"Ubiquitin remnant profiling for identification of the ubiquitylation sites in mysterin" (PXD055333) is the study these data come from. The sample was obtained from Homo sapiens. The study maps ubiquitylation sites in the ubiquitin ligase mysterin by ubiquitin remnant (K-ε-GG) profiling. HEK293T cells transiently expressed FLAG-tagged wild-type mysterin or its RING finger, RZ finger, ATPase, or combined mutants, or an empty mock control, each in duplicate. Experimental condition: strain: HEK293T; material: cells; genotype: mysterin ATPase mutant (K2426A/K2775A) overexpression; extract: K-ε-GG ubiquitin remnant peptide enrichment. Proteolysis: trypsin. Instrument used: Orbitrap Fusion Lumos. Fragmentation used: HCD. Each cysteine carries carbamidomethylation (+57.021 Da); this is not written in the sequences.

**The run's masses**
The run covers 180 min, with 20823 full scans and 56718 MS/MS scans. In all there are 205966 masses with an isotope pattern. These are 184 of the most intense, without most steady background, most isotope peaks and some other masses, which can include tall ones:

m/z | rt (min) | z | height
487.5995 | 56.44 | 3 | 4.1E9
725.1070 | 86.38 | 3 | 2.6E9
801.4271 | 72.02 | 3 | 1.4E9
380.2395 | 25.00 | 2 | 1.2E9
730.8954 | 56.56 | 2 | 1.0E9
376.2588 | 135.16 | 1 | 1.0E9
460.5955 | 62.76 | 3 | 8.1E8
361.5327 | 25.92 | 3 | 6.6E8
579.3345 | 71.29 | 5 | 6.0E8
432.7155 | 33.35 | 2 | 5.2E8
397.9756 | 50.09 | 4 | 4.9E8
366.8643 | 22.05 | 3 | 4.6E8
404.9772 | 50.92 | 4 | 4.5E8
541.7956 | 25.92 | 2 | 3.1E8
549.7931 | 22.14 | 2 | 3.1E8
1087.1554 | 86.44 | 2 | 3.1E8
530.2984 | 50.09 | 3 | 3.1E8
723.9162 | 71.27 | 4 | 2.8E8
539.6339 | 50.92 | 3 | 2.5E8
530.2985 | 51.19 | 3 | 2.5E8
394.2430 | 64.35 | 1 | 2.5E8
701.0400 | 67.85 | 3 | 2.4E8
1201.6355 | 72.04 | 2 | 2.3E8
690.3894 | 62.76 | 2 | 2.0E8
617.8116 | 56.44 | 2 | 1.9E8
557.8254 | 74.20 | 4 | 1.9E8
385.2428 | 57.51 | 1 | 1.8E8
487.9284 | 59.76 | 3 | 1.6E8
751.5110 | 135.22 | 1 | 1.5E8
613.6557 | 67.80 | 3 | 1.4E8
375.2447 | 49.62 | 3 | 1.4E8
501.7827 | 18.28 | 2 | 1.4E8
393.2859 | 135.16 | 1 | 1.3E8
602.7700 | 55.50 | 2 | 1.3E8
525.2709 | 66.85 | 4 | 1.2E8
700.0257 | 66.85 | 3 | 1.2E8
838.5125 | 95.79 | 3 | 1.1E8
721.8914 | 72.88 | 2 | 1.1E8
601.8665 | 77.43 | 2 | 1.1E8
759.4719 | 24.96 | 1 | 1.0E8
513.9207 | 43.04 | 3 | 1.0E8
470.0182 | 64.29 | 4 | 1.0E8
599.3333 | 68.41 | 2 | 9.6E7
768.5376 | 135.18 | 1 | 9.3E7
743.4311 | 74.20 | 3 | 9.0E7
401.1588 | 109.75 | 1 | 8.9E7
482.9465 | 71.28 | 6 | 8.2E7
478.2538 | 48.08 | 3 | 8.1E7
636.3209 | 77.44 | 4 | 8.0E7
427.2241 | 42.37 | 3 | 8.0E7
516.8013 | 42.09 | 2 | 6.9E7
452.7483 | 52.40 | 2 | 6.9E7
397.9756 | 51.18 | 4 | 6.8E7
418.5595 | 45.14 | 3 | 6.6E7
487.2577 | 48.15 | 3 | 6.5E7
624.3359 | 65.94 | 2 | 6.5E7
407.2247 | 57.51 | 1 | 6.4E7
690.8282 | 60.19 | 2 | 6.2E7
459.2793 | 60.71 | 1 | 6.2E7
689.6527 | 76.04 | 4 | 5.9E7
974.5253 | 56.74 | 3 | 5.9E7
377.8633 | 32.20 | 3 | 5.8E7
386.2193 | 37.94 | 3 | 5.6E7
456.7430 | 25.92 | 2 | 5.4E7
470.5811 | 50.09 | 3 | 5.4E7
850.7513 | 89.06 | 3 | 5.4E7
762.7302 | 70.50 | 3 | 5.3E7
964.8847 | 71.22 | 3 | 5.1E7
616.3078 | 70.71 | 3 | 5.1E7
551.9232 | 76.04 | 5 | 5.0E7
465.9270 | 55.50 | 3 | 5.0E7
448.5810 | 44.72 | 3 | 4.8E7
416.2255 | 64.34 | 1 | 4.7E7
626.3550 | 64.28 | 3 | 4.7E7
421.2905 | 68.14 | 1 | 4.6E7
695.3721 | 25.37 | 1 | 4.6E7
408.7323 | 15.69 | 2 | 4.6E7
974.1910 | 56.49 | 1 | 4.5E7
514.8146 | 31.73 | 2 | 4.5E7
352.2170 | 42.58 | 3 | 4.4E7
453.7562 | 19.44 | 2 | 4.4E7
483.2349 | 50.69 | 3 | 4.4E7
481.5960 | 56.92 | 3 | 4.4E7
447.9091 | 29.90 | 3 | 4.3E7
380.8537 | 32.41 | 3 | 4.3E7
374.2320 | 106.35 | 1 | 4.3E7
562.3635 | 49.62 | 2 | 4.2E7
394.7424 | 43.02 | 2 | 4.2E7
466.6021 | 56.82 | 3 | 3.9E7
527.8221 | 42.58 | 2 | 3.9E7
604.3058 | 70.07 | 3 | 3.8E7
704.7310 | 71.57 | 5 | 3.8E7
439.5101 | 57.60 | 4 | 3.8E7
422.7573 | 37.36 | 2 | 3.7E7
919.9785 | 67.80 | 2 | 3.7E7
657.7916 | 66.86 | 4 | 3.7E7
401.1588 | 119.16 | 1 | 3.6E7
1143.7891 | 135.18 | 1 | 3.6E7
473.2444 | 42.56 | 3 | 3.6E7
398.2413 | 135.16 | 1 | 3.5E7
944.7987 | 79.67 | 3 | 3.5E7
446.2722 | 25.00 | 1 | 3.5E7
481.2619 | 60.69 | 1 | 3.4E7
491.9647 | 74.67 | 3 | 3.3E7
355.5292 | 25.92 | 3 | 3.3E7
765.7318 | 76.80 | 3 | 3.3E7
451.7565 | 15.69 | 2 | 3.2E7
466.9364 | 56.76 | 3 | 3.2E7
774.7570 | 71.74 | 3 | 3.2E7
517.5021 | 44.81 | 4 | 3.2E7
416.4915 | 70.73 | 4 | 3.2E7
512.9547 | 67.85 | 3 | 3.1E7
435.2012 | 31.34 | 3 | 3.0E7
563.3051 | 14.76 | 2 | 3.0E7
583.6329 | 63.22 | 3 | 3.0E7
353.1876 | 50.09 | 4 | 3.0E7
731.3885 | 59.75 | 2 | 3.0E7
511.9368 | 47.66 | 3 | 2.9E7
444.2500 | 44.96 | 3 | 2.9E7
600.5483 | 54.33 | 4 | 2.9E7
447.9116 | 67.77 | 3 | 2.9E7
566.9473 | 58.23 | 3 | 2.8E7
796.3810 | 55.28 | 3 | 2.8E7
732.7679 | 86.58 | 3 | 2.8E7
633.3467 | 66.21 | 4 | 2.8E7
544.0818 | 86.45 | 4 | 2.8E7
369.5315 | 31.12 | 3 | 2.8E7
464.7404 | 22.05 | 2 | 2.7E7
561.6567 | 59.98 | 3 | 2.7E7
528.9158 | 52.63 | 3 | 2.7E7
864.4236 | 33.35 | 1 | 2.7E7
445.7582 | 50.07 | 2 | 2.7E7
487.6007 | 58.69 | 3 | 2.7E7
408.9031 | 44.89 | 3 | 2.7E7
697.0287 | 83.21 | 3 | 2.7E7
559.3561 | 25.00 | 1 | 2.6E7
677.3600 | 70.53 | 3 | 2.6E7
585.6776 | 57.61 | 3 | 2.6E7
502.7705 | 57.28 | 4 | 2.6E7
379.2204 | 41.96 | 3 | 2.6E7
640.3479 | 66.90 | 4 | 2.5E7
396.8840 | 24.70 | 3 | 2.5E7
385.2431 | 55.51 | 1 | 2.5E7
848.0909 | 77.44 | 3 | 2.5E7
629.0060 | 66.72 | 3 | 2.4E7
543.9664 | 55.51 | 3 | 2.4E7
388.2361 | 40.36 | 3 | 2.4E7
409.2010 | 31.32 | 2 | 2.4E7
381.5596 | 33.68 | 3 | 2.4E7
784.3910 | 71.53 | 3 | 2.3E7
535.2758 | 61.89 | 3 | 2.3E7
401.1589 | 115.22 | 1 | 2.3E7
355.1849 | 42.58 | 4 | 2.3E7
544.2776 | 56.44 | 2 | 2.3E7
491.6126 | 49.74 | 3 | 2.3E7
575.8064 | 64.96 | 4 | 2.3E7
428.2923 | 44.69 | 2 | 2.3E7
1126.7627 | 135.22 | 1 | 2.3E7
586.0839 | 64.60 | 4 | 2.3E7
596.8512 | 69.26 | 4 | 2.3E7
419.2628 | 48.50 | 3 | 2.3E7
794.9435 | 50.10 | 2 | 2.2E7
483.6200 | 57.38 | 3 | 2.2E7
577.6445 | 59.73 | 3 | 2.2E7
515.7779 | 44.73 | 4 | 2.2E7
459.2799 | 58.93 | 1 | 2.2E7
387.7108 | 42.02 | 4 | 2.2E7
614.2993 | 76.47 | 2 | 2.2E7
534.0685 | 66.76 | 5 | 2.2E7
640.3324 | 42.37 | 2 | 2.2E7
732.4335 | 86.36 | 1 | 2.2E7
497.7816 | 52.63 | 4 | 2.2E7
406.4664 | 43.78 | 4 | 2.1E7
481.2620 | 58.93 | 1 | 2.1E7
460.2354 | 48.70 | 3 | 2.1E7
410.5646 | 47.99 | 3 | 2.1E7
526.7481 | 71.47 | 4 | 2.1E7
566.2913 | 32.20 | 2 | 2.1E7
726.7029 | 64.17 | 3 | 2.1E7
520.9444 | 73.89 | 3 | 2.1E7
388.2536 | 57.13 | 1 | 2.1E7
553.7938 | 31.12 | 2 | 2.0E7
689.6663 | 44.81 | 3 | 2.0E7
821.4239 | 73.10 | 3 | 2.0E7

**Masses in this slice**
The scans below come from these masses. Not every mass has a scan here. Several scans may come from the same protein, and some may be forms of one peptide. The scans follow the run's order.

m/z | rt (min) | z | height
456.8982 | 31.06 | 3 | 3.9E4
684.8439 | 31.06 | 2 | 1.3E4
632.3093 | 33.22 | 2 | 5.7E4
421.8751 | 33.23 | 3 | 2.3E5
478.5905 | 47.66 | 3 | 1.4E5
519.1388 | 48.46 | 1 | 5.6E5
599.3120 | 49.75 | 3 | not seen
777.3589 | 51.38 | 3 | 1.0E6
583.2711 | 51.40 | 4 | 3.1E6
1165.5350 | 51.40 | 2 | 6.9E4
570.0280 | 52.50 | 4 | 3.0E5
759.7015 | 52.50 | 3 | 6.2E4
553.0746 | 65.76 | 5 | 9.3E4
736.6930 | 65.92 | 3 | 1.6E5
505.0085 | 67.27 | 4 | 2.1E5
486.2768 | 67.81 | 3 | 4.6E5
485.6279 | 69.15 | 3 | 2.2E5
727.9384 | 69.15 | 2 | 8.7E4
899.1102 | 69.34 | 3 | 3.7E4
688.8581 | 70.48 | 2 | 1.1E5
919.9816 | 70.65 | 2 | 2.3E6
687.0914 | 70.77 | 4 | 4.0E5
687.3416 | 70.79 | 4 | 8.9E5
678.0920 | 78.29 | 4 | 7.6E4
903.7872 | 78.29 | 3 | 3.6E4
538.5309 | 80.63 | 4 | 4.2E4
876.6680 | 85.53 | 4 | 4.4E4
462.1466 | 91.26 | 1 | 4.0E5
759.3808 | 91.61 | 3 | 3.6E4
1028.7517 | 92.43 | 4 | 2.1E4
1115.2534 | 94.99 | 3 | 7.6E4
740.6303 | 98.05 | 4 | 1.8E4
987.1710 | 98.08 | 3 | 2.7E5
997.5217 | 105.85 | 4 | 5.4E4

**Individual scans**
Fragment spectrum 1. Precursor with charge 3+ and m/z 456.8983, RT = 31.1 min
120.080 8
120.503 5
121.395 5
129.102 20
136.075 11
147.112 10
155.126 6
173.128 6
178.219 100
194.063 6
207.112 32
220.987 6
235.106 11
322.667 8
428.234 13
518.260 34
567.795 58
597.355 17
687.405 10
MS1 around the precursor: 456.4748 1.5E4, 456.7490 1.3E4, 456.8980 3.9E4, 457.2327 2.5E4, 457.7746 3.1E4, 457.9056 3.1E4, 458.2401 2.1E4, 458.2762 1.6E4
Best hit: SFVCSTK(gg)NRR (confidence 0.90)
Labelled peaks:
m/z 567.795: y8++
m/z 518.260: y7++
m/z 207.112: a2
m/z 428.234: y3-NH3
m/z 235.106: b2
m/z 687.405: y4
m/z 120.080: immonium F

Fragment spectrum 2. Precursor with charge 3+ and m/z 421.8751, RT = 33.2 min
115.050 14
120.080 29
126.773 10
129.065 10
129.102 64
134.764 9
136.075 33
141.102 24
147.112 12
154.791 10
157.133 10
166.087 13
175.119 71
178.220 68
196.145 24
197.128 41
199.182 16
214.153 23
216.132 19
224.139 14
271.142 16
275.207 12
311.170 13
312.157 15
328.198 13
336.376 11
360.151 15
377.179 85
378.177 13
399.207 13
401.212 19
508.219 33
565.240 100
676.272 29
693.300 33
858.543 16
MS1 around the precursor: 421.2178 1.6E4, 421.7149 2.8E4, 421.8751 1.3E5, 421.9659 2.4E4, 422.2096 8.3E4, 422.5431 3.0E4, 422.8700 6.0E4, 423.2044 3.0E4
Best hit: QISK(gg)QGMSDR (confidence 0.99)
Labelled peaks:
m/z 565.240: y5
m/z 377.179: y3
m/z 175.119: y1
m/z 693.300: y6
m/z 508.219: y4
m/z 676.272: y6-NH3
m/z 214.153: a2
m/z 360.151: y3-NH3
m/z 312.157: b3-NH3
m/z 224.139: b2-H2O
m/z 311.170: b3-H2O

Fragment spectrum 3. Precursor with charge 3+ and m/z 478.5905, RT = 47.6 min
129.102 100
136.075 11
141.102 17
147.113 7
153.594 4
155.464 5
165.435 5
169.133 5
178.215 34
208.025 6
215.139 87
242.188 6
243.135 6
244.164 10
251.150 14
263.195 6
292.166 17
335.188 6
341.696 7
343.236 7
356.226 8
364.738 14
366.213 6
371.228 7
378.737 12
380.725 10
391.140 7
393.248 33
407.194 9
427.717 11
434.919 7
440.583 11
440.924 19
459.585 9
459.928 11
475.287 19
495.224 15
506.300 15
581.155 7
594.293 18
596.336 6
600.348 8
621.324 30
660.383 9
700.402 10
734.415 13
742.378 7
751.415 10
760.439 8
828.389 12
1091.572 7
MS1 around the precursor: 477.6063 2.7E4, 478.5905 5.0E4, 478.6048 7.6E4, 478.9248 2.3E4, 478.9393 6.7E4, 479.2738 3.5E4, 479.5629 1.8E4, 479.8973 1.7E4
Best hit: HLLK(gg)SFVCSTK (confidence 0.90)
Labelled peaks:
m/z 129.102: y1-H2O
m/z 594.293: y5
m/z 495.224: y4
m/z 251.150: b2
m/z 828.389: y7
m/z 147.113: y1

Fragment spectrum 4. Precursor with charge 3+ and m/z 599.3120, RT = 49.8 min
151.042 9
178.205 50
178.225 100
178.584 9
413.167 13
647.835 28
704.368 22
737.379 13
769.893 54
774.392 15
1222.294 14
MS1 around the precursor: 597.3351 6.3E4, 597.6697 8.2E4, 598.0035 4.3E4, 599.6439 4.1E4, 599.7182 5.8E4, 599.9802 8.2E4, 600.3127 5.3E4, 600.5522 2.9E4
Best hit: ASVMLFMKGNK(gg)QEAK (confidence 0.25) or ASVMLFMKGNKQEAK(gg) (confidence 0.20) or ASVMLFMK(gg)GNKQEAK (confidence 0.15)
Labelled peaks (top candidate):
m/z 769.893: y12++
m/z 647.835: y10++
m/z 704.368: y11++

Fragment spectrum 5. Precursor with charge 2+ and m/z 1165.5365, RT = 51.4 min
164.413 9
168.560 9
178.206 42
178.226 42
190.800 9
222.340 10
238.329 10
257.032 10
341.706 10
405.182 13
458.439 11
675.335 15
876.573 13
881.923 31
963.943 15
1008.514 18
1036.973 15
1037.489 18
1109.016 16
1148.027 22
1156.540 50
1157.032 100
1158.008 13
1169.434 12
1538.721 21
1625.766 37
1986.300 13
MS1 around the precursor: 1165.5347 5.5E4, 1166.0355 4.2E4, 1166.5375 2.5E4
Best hit: EQFYHSCK(gg)QYGITGENVR (confidence 0.90)
Labelled peaks:
m/z 1157.032: precursor-NH3++
m/z 1156.540: precursor-H2O++
m/z 1625.766: y13
m/z 881.923: y14++
m/z 1538.721: y12
m/z 1008.514: y9
m/z 1036.973: y16++
m/z 675.335: y6
m/z 405.182: b3

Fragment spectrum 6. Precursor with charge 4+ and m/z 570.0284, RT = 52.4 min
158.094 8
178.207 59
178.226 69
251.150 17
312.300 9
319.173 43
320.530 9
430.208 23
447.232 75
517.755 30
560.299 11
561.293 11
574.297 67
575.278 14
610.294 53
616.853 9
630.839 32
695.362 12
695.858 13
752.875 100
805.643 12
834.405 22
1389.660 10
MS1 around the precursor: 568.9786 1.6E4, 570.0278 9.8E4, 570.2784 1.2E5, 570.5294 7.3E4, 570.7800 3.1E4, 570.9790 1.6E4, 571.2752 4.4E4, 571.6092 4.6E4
Best hit: HLK(gg)STHSELLEDYYQSGR (confidence 0.99)
Labelled peaks:
m/z 752.875: b12++
m/z 447.232: y4
m/z 574.297: b9++
m/z 610.294: y5
m/z 319.173: y3
m/z 630.839: b10++
m/z 517.755: b8++
m/z 430.208: y4-NH3
m/z 834.405: b13++
m/z 251.150: b2
m/z 695.858: b11++ iso1
m/z 695.362: b11++
m/z 158.094: y1-NH3

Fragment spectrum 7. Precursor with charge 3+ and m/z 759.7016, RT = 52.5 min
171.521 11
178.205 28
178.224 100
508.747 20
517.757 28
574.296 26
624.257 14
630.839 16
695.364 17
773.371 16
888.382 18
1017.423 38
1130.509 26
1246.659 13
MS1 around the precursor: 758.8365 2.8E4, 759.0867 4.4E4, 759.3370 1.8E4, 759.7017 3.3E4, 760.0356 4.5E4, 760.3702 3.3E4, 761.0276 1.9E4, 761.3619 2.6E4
The same neutral mass as scan 6, in a different charge state and at about the same time. The peaks in common include that scan's b8++, b9++, b10++ and b11++.
Best hit: HLK(gg)STHSELLEDYYQSGR (confidence 0.90)
Labelled peaks:
m/z 1017.423: y8
m/z 517.757: b8++
m/z 574.296: b9++
m/z 1130.509: y9
m/z 508.747: b8-H2O++
m/z 888.382: y7
m/z 695.364: b11++
m/z 773.371: y6
m/z 630.839: b10++

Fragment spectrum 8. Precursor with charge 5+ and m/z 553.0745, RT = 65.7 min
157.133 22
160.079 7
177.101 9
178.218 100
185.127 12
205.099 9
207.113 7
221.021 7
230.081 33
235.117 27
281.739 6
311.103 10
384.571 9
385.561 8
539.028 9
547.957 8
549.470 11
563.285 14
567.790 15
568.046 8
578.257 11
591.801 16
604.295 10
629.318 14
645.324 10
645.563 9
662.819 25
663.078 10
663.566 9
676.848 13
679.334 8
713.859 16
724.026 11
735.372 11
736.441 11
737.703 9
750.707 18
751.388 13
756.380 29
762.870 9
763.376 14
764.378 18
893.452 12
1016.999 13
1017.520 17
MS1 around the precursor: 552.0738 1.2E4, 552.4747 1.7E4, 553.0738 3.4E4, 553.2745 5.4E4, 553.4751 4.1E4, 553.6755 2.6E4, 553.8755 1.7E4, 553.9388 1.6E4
Best hit: LAYM(ox)PHTFFIGDHANM(ox)FPHLK(gg)K (confidence 0.70) or LAYM(ox)PHTFFIGDHANM(ox)FPHLKK(gg) (confidence 0.20)
Labelled peaks (top candidate):
m/z 756.380: y18+++
m/z 157.133: a2
m/z 763.376: y12++ iso1
m/z 676.848: y10++
m/z 1016.999: y16++
m/z 185.127: b2
m/z 549.470: precursor-H2O^5
m/z 724.026: y17+++
m/z 736.441: y5
m/z 762.870: y12++

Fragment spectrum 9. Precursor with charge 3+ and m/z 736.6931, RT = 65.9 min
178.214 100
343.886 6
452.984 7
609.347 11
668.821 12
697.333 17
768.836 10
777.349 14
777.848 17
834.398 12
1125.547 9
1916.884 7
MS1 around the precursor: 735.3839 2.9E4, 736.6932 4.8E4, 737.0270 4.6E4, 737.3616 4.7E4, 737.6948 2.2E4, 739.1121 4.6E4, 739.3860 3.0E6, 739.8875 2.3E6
Best hit: SGANVLICGPNGCGK(gg)SSLFR (confidence 0.90)
Labelled peaks:
m/z 697.333: y12++
m/z 777.848: y13++ iso1
m/z 777.349: y13++
m/z 668.821: y11++
m/z 768.836: y13-NH3++
m/z 1125.547: y9

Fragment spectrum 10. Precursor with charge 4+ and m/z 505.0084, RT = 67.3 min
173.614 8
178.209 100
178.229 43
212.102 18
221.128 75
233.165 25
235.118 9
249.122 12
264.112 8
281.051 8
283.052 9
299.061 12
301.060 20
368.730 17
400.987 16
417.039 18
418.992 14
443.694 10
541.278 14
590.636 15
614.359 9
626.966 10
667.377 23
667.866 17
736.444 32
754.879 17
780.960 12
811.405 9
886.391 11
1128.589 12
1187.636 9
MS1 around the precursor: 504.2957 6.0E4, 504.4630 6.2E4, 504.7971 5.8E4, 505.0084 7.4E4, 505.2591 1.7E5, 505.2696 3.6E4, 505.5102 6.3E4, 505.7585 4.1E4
Best hit: TFFIGDHANMFPHLK(gg)K (confidence 0.75)
Labelled peaks:
m/z 221.128: a2
m/z 736.444: y5
m/z 754.879: y12++
m/z 368.730: y5++
m/z 541.278: y13+++
m/z 249.122: b2
m/z 1128.589: y8
m/z 811.405: y13++

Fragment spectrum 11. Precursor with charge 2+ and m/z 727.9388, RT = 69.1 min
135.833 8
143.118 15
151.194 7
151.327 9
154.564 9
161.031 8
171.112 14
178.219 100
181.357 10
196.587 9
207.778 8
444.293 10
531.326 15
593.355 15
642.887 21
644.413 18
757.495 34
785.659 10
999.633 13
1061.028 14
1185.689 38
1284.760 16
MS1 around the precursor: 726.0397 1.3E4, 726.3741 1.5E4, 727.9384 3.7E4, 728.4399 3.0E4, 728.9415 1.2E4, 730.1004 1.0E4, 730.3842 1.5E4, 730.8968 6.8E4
Best hit: AVVGEK(gg)ILSGVIR (confidence 0.99)
Labelled peaks:
m/z 1185.689: y10
m/z 757.495: y7
m/z 642.887: y11++
m/z 644.413: y6
m/z 1284.760: y11
m/z 531.326: y5
m/z 143.118: a2
m/z 593.355: y10++
m/z 171.112: b2
m/z 999.633: y8
m/z 444.293: y4

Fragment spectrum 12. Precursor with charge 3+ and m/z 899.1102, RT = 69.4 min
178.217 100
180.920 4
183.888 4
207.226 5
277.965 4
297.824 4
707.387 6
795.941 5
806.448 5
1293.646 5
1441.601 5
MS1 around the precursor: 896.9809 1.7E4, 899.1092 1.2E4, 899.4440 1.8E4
Best hit: NAK(gg)EAGGNYTPALTEQEVYAQVAR at M+1 (confidence 0.60)
Labelled peaks:
m/z 707.387: y6
m/z 806.448: y7
m/z 1293.646: y11

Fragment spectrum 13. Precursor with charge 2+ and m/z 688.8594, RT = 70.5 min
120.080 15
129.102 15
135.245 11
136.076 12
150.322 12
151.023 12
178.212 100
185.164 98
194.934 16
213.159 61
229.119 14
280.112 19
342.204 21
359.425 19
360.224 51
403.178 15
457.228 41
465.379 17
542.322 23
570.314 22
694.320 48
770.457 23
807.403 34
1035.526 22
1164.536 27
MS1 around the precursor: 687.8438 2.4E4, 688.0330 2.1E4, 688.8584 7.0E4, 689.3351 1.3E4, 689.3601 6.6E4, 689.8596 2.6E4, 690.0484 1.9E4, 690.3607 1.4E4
Best hit: LVEDILSSCK(gg)V (confidence 0.99)
Labelled peaks:
m/z 185.164: a2
m/z 213.159: b2
m/z 360.224: y2
m/z 694.320: y5
m/z 457.228: b4
m/z 807.403: y6
m/z 542.322: a5
m/z 570.314: b5
m/z 1035.526: y8
m/z 342.204: b3
m/z 403.178: int CK(gg)
m/z 229.119: int VE

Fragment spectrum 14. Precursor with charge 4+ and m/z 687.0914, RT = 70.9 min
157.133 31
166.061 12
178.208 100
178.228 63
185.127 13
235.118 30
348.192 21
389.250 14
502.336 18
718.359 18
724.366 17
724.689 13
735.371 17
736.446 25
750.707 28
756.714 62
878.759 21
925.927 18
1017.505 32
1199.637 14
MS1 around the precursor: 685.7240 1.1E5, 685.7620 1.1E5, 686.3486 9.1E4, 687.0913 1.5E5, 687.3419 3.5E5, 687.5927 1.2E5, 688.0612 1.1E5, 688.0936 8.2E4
Best hit: LAYM(ox)PHTFFIGDHANMFPHLK(gg)K (confidence 0.70) or LAYMPHTFFIGDHANM(ox)FPHLK(gg)K (confidence 0.15)
Labelled peaks (top candidate):
m/z 157.133: a2
m/z 736.446: y5
m/z 348.192: b3
m/z 502.336: y3
m/z 1199.637: y9
m/z 389.250: y2
m/z 185.127: b2

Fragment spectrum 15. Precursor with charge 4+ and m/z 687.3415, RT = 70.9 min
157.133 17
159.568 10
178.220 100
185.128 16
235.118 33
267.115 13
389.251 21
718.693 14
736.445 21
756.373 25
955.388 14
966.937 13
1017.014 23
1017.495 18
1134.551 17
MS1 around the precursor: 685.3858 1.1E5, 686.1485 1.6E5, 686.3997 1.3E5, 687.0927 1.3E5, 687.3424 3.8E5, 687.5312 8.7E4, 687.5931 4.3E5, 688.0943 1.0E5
Best hit: LAYMPHTFFIGDHANM(ox)FPHLK(gg)K at M+1 (confidence 0.35) or LAYM(ox)PHTFFIGDHANMFPHLK(gg)K at M+1 (confidence 0.20)
Labelled peaks (top candidate):
m/z 756.373: y18+++
m/z 1017.014: y16++
m/z 736.445: y5
m/z 389.251: y2
m/z 157.133: a2
m/z 185.128: b2

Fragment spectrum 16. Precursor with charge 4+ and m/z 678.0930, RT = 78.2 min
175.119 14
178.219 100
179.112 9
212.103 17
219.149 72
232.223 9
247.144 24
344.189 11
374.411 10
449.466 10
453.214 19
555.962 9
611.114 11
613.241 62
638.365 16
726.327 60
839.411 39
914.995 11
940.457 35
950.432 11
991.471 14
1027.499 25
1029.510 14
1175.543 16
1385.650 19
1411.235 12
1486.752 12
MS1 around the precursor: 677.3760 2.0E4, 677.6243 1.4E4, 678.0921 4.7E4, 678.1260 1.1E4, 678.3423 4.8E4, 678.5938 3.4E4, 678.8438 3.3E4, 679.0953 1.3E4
Best hit: FVELVHQQK(gg)TPNFSTLLCYDR (confidence 0.90)
Labelled peaks:
m/z 219.149: a2
m/z 613.241: y4
m/z 726.327: y5
m/z 839.411: y6
m/z 940.457: y7
m/z 1027.499: y8
m/z 247.144: b2
m/z 453.214: y3
m/z 1385.650: y11
m/z 212.103: int PN
m/z 175.119: y1

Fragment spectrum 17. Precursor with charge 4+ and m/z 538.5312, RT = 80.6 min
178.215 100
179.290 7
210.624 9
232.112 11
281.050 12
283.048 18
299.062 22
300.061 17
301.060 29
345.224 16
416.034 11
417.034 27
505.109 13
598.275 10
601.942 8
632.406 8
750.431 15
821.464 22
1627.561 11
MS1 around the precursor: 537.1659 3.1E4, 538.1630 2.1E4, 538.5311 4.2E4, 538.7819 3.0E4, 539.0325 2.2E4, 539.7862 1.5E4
Best hit: CVFSDHGLLTTVAYK(gg)LGR (confidence 0.60)
Labelled peaks:
m/z 821.464: y6
m/z 345.224: y3
m/z 750.431: y5
m/z 232.112: a2

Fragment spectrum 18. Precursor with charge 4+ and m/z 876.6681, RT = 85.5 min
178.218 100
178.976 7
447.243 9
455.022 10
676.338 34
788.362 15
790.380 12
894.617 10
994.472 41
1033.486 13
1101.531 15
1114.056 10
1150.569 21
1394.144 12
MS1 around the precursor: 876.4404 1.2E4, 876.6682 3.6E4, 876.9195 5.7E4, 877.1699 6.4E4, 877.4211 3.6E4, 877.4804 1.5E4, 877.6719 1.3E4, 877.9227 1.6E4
Best hit: GKGEDSTLASSMGEATNSK(gg)FLQGVGFNPFQER (confidence 0.45) or GK(gg)GEDSTLASSMGEATNSKFLQGVGFNPFQER (confidence 0.15)
Labelled peaks (top candidate):
m/z 994.472: y8
m/z 676.338: y5
m/z 1150.569: y10
m/z 1033.486: b11
m/z 790.380: y6

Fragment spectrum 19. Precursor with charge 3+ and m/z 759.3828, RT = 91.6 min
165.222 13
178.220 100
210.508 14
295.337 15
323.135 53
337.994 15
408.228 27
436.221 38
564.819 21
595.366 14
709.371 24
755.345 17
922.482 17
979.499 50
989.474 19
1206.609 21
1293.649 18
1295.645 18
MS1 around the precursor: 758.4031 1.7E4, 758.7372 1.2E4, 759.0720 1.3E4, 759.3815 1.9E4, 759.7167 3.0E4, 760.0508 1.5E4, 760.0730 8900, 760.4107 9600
Best hit: (pyro)-QNPLLAEAYSNLGNVYK(gg)ER (confidence 0.90)
Labelled peaks:
m/z 323.135: b3
m/z 979.499: y7
m/z 436.221: b4
m/z 408.228: a4
m/z 709.371: y4
m/z 1206.609: y9
m/z 1293.649: y10
m/z 922.482: y6

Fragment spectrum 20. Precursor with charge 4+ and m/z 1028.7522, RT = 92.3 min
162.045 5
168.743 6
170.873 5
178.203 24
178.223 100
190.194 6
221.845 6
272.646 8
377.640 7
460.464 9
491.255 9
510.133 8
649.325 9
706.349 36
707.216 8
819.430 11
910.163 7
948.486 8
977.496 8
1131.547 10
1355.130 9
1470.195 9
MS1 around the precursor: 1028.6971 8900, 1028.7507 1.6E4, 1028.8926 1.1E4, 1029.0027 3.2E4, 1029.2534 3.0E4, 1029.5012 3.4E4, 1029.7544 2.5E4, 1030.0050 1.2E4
Best hit: IWNHPDVLYEALQK(gg)ESLANEQDLDVEELGSAGTSAR (confidence 0.60)
Labelled peaks:
m/z 706.349: y8
m/z 819.430: y9
m/z 491.255: y5
m/z 649.325: y7
m/z 948.486: y10
m/z 272.646: y6-H2O++

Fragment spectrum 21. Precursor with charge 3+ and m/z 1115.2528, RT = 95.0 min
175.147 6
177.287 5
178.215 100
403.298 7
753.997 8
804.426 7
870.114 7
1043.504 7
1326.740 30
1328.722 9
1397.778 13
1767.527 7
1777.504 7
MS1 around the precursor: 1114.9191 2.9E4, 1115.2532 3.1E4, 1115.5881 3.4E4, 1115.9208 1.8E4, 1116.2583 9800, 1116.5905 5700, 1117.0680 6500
Best hit: AVELSEEADVLSVSQFQLAPAILQGQTK(gg)EK at M+1 (confidence 0.55)
Labelled peaks:
m/z 1326.740: y11
m/z 1397.778: y12
m/z 1043.504: b10
m/z 804.426: y6

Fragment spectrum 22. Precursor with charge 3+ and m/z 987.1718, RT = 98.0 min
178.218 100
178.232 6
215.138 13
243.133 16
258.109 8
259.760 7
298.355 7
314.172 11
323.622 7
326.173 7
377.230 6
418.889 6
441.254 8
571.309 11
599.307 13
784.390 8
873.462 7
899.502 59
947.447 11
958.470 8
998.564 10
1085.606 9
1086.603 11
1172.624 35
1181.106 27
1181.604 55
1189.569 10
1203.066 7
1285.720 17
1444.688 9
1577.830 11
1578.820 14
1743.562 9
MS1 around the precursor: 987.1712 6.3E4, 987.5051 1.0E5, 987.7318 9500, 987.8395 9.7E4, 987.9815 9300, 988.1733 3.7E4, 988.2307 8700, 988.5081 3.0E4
Best hit: LEAEGVPEVSEK(gg)YEISSVPTFLFFK (confidence 0.90)
Labelled peaks:
m/z 899.502: y7
m/z 1181.604: y19++ iso1
m/z 1172.624: y10
m/z 1181.106: y19++
m/z 1285.720: y11
m/z 243.133: b2
m/z 1578.820: y13 iso1
m/z 599.307: b6
m/z 215.138: a2
m/z 1086.603: y9 iso1
m/z 571.309: a6
m/z 314.172: b3
m/z 1577.830: y13
m/z 998.564: y8
m/z 1085.606: y9
m/z 441.254: y3
m/z 258.109: int AEG
m/z 784.390: int PEVSEK(gg)
m/z 326.173: int VPE

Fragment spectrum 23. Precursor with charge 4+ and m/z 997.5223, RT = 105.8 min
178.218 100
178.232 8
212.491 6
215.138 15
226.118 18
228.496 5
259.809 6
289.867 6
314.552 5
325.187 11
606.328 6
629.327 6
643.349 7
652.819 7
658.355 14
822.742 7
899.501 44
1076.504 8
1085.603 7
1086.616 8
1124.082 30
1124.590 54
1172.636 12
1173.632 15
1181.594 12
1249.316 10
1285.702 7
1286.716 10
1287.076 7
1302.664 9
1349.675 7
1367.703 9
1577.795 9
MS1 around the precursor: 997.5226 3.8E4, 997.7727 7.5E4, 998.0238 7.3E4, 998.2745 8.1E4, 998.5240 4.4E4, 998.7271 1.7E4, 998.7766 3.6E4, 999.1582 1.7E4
Relative to scan 22, this peptide measures about 1027.57 Da heavier. Shared peaks include scan 22's y7, y9 and y10.
Best hit: ELPQVSFVK(gg)LEAEGVPEVSEKYEISSVPTFLFFK (confidence 0.60)
Labelled peaks:
m/z 1124.590: y19++ iso1
m/z 899.501: y7
m/z 1124.082: y19++
m/z 226.118: int PQ
m/z 215.138: a2
m/z 1173.632: y10 iso1
m/z 658.355: int PQVSFV
m/z 1172.636: y10
m/z 325.187: int PQV
m/z 1086.616: y9 iso1
m/z 1085.603: y9
m/z 606.328: int PTFLF

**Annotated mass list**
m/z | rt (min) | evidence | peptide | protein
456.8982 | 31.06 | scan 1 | SFVCSTK(gg)NRR | CDC45
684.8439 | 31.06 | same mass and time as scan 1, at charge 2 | SFVCSTK(gg)NRR | CDC45
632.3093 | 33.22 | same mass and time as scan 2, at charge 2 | QISK(gg)QGMSDR | RAD54L2
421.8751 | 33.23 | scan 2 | QISK(gg)QGMSDR | RAD54L2
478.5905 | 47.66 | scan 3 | HLLK(gg)SFVCSTK | CDC45
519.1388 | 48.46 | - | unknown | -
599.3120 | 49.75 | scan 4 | ASVMLFMKGNK(gg)QEAK (only a guess) | GLRX3, if the peptide is right
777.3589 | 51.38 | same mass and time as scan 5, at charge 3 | EQFYHSCK(gg)QYGITGENVR | CDK5RAP3
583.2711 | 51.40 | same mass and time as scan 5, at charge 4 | EQFYHSCK(gg)QYGITGENVR | CDK5RAP3
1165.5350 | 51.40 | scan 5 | EQFYHSCK(gg)QYGITGENVR | CDK5RAP3
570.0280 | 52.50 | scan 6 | HLK(gg)STHSELLEDYYQSGR | ABCD3
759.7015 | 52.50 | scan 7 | HLK(gg)STHSELLEDYYQSGR | ABCD3
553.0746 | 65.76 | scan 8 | LAYM(ox)PHTFFIGDHANM(ox)FPHLK(gg)K (site uncertain) | OGT
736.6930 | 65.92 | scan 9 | SGANVLICGPNGCGK(gg)SSLFR | ABCD3
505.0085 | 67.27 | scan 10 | TFFIGDHANMFPHLK(gg)K (uncertain) | OGT, if the peptide is right
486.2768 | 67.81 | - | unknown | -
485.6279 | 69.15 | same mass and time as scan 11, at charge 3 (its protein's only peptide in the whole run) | AVVGEK(gg)ILSGVIR | STXBP2 (rests on one peptide)
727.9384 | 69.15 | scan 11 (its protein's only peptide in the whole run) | AVVGEK(gg)ILSGVIR | STXBP2 (rests on one peptide)
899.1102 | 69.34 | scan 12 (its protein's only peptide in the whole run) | NAK(gg)EAGGNYTPALTEQEVYAQVAR at M+1 (uncertain) | SIN3A, if the peptide is right (rests on one peptide)
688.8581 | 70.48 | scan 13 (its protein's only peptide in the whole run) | LVEDILSSCK(gg)V | MELK (rests on one peptide)
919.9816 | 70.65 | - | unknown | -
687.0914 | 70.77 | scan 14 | LAYM(ox)PHTFFIGDHANMFPHLK(gg)K (site uncertain) | OGT
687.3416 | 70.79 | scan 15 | LAYMPHTFFIGDHANM(ox)FPHLK(gg)K at M+1 (only a guess) | OGT, if the peptide is right
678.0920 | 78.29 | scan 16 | FVELVHQQK(gg)TPNFSTLLCYDR | THOC2
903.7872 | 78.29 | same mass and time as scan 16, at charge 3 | FVELVHQQK(gg)TPNFSTLLCYDR | THOC2
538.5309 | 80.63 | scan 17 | CVFSDHGLLTTVAYK(gg)LGR (uncertain) | GK (or a close relative), if the peptide is right
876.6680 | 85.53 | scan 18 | GKGEDSTLASSMGEATNSK(gg)FLQGVGFNPFQER (only a guess) | RAD54L2, if the peptide is right
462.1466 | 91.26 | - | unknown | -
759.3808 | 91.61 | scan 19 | (pyro)-QNPLLAEAYSNLGNVYK(gg)ER | OGT
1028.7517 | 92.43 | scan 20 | IWNHPDVLYEALQK(gg)ESLANEQDLDVEELGSAGTSAR (uncertain) | RAD54L2, if the peptide is right
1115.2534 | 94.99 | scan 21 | AVELSEEADVLSVSQFQLAPAILQGQTK(gg)EK at M+1 (uncertain) | CDK5RAP3, if the peptide is right
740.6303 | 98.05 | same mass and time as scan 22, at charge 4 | LEAEGVPEVSEK(gg)YEISSVPTFLFFK | GLRX3
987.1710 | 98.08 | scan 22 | LEAEGVPEVSEK(gg)YEISSVPTFLFFK | GLRX3
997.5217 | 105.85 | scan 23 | ELPQVSFVK(gg)LEAEGVPEVSEKYEISSVPTFLFFK (uncertain) | GLRX3, if the peptide is right

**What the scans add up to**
- Scans 1 and 3: 2 peptides of Cell division control protein 45 homolog (CDC45, O75419). These scans cover residues 472-485 of its 566 residues.
- Scans 6, 7 and 9: 2 peptides of ATP-binding cassette sub-family D member 3 (ABCD3, P28288). These scans cover residues 345-362 and 465-484 of its 659 residues.
- Scans 8, 14 and 19: 2 peptides of UDP-N-acetylglucosamine--peptide N-acetylglucosaminyltransferase 110 kDa subunit (OGT, O15294). These scans cover residues 84-102 and 696-717 of its 1046 residues. Scans 10 and 15 may belong here too.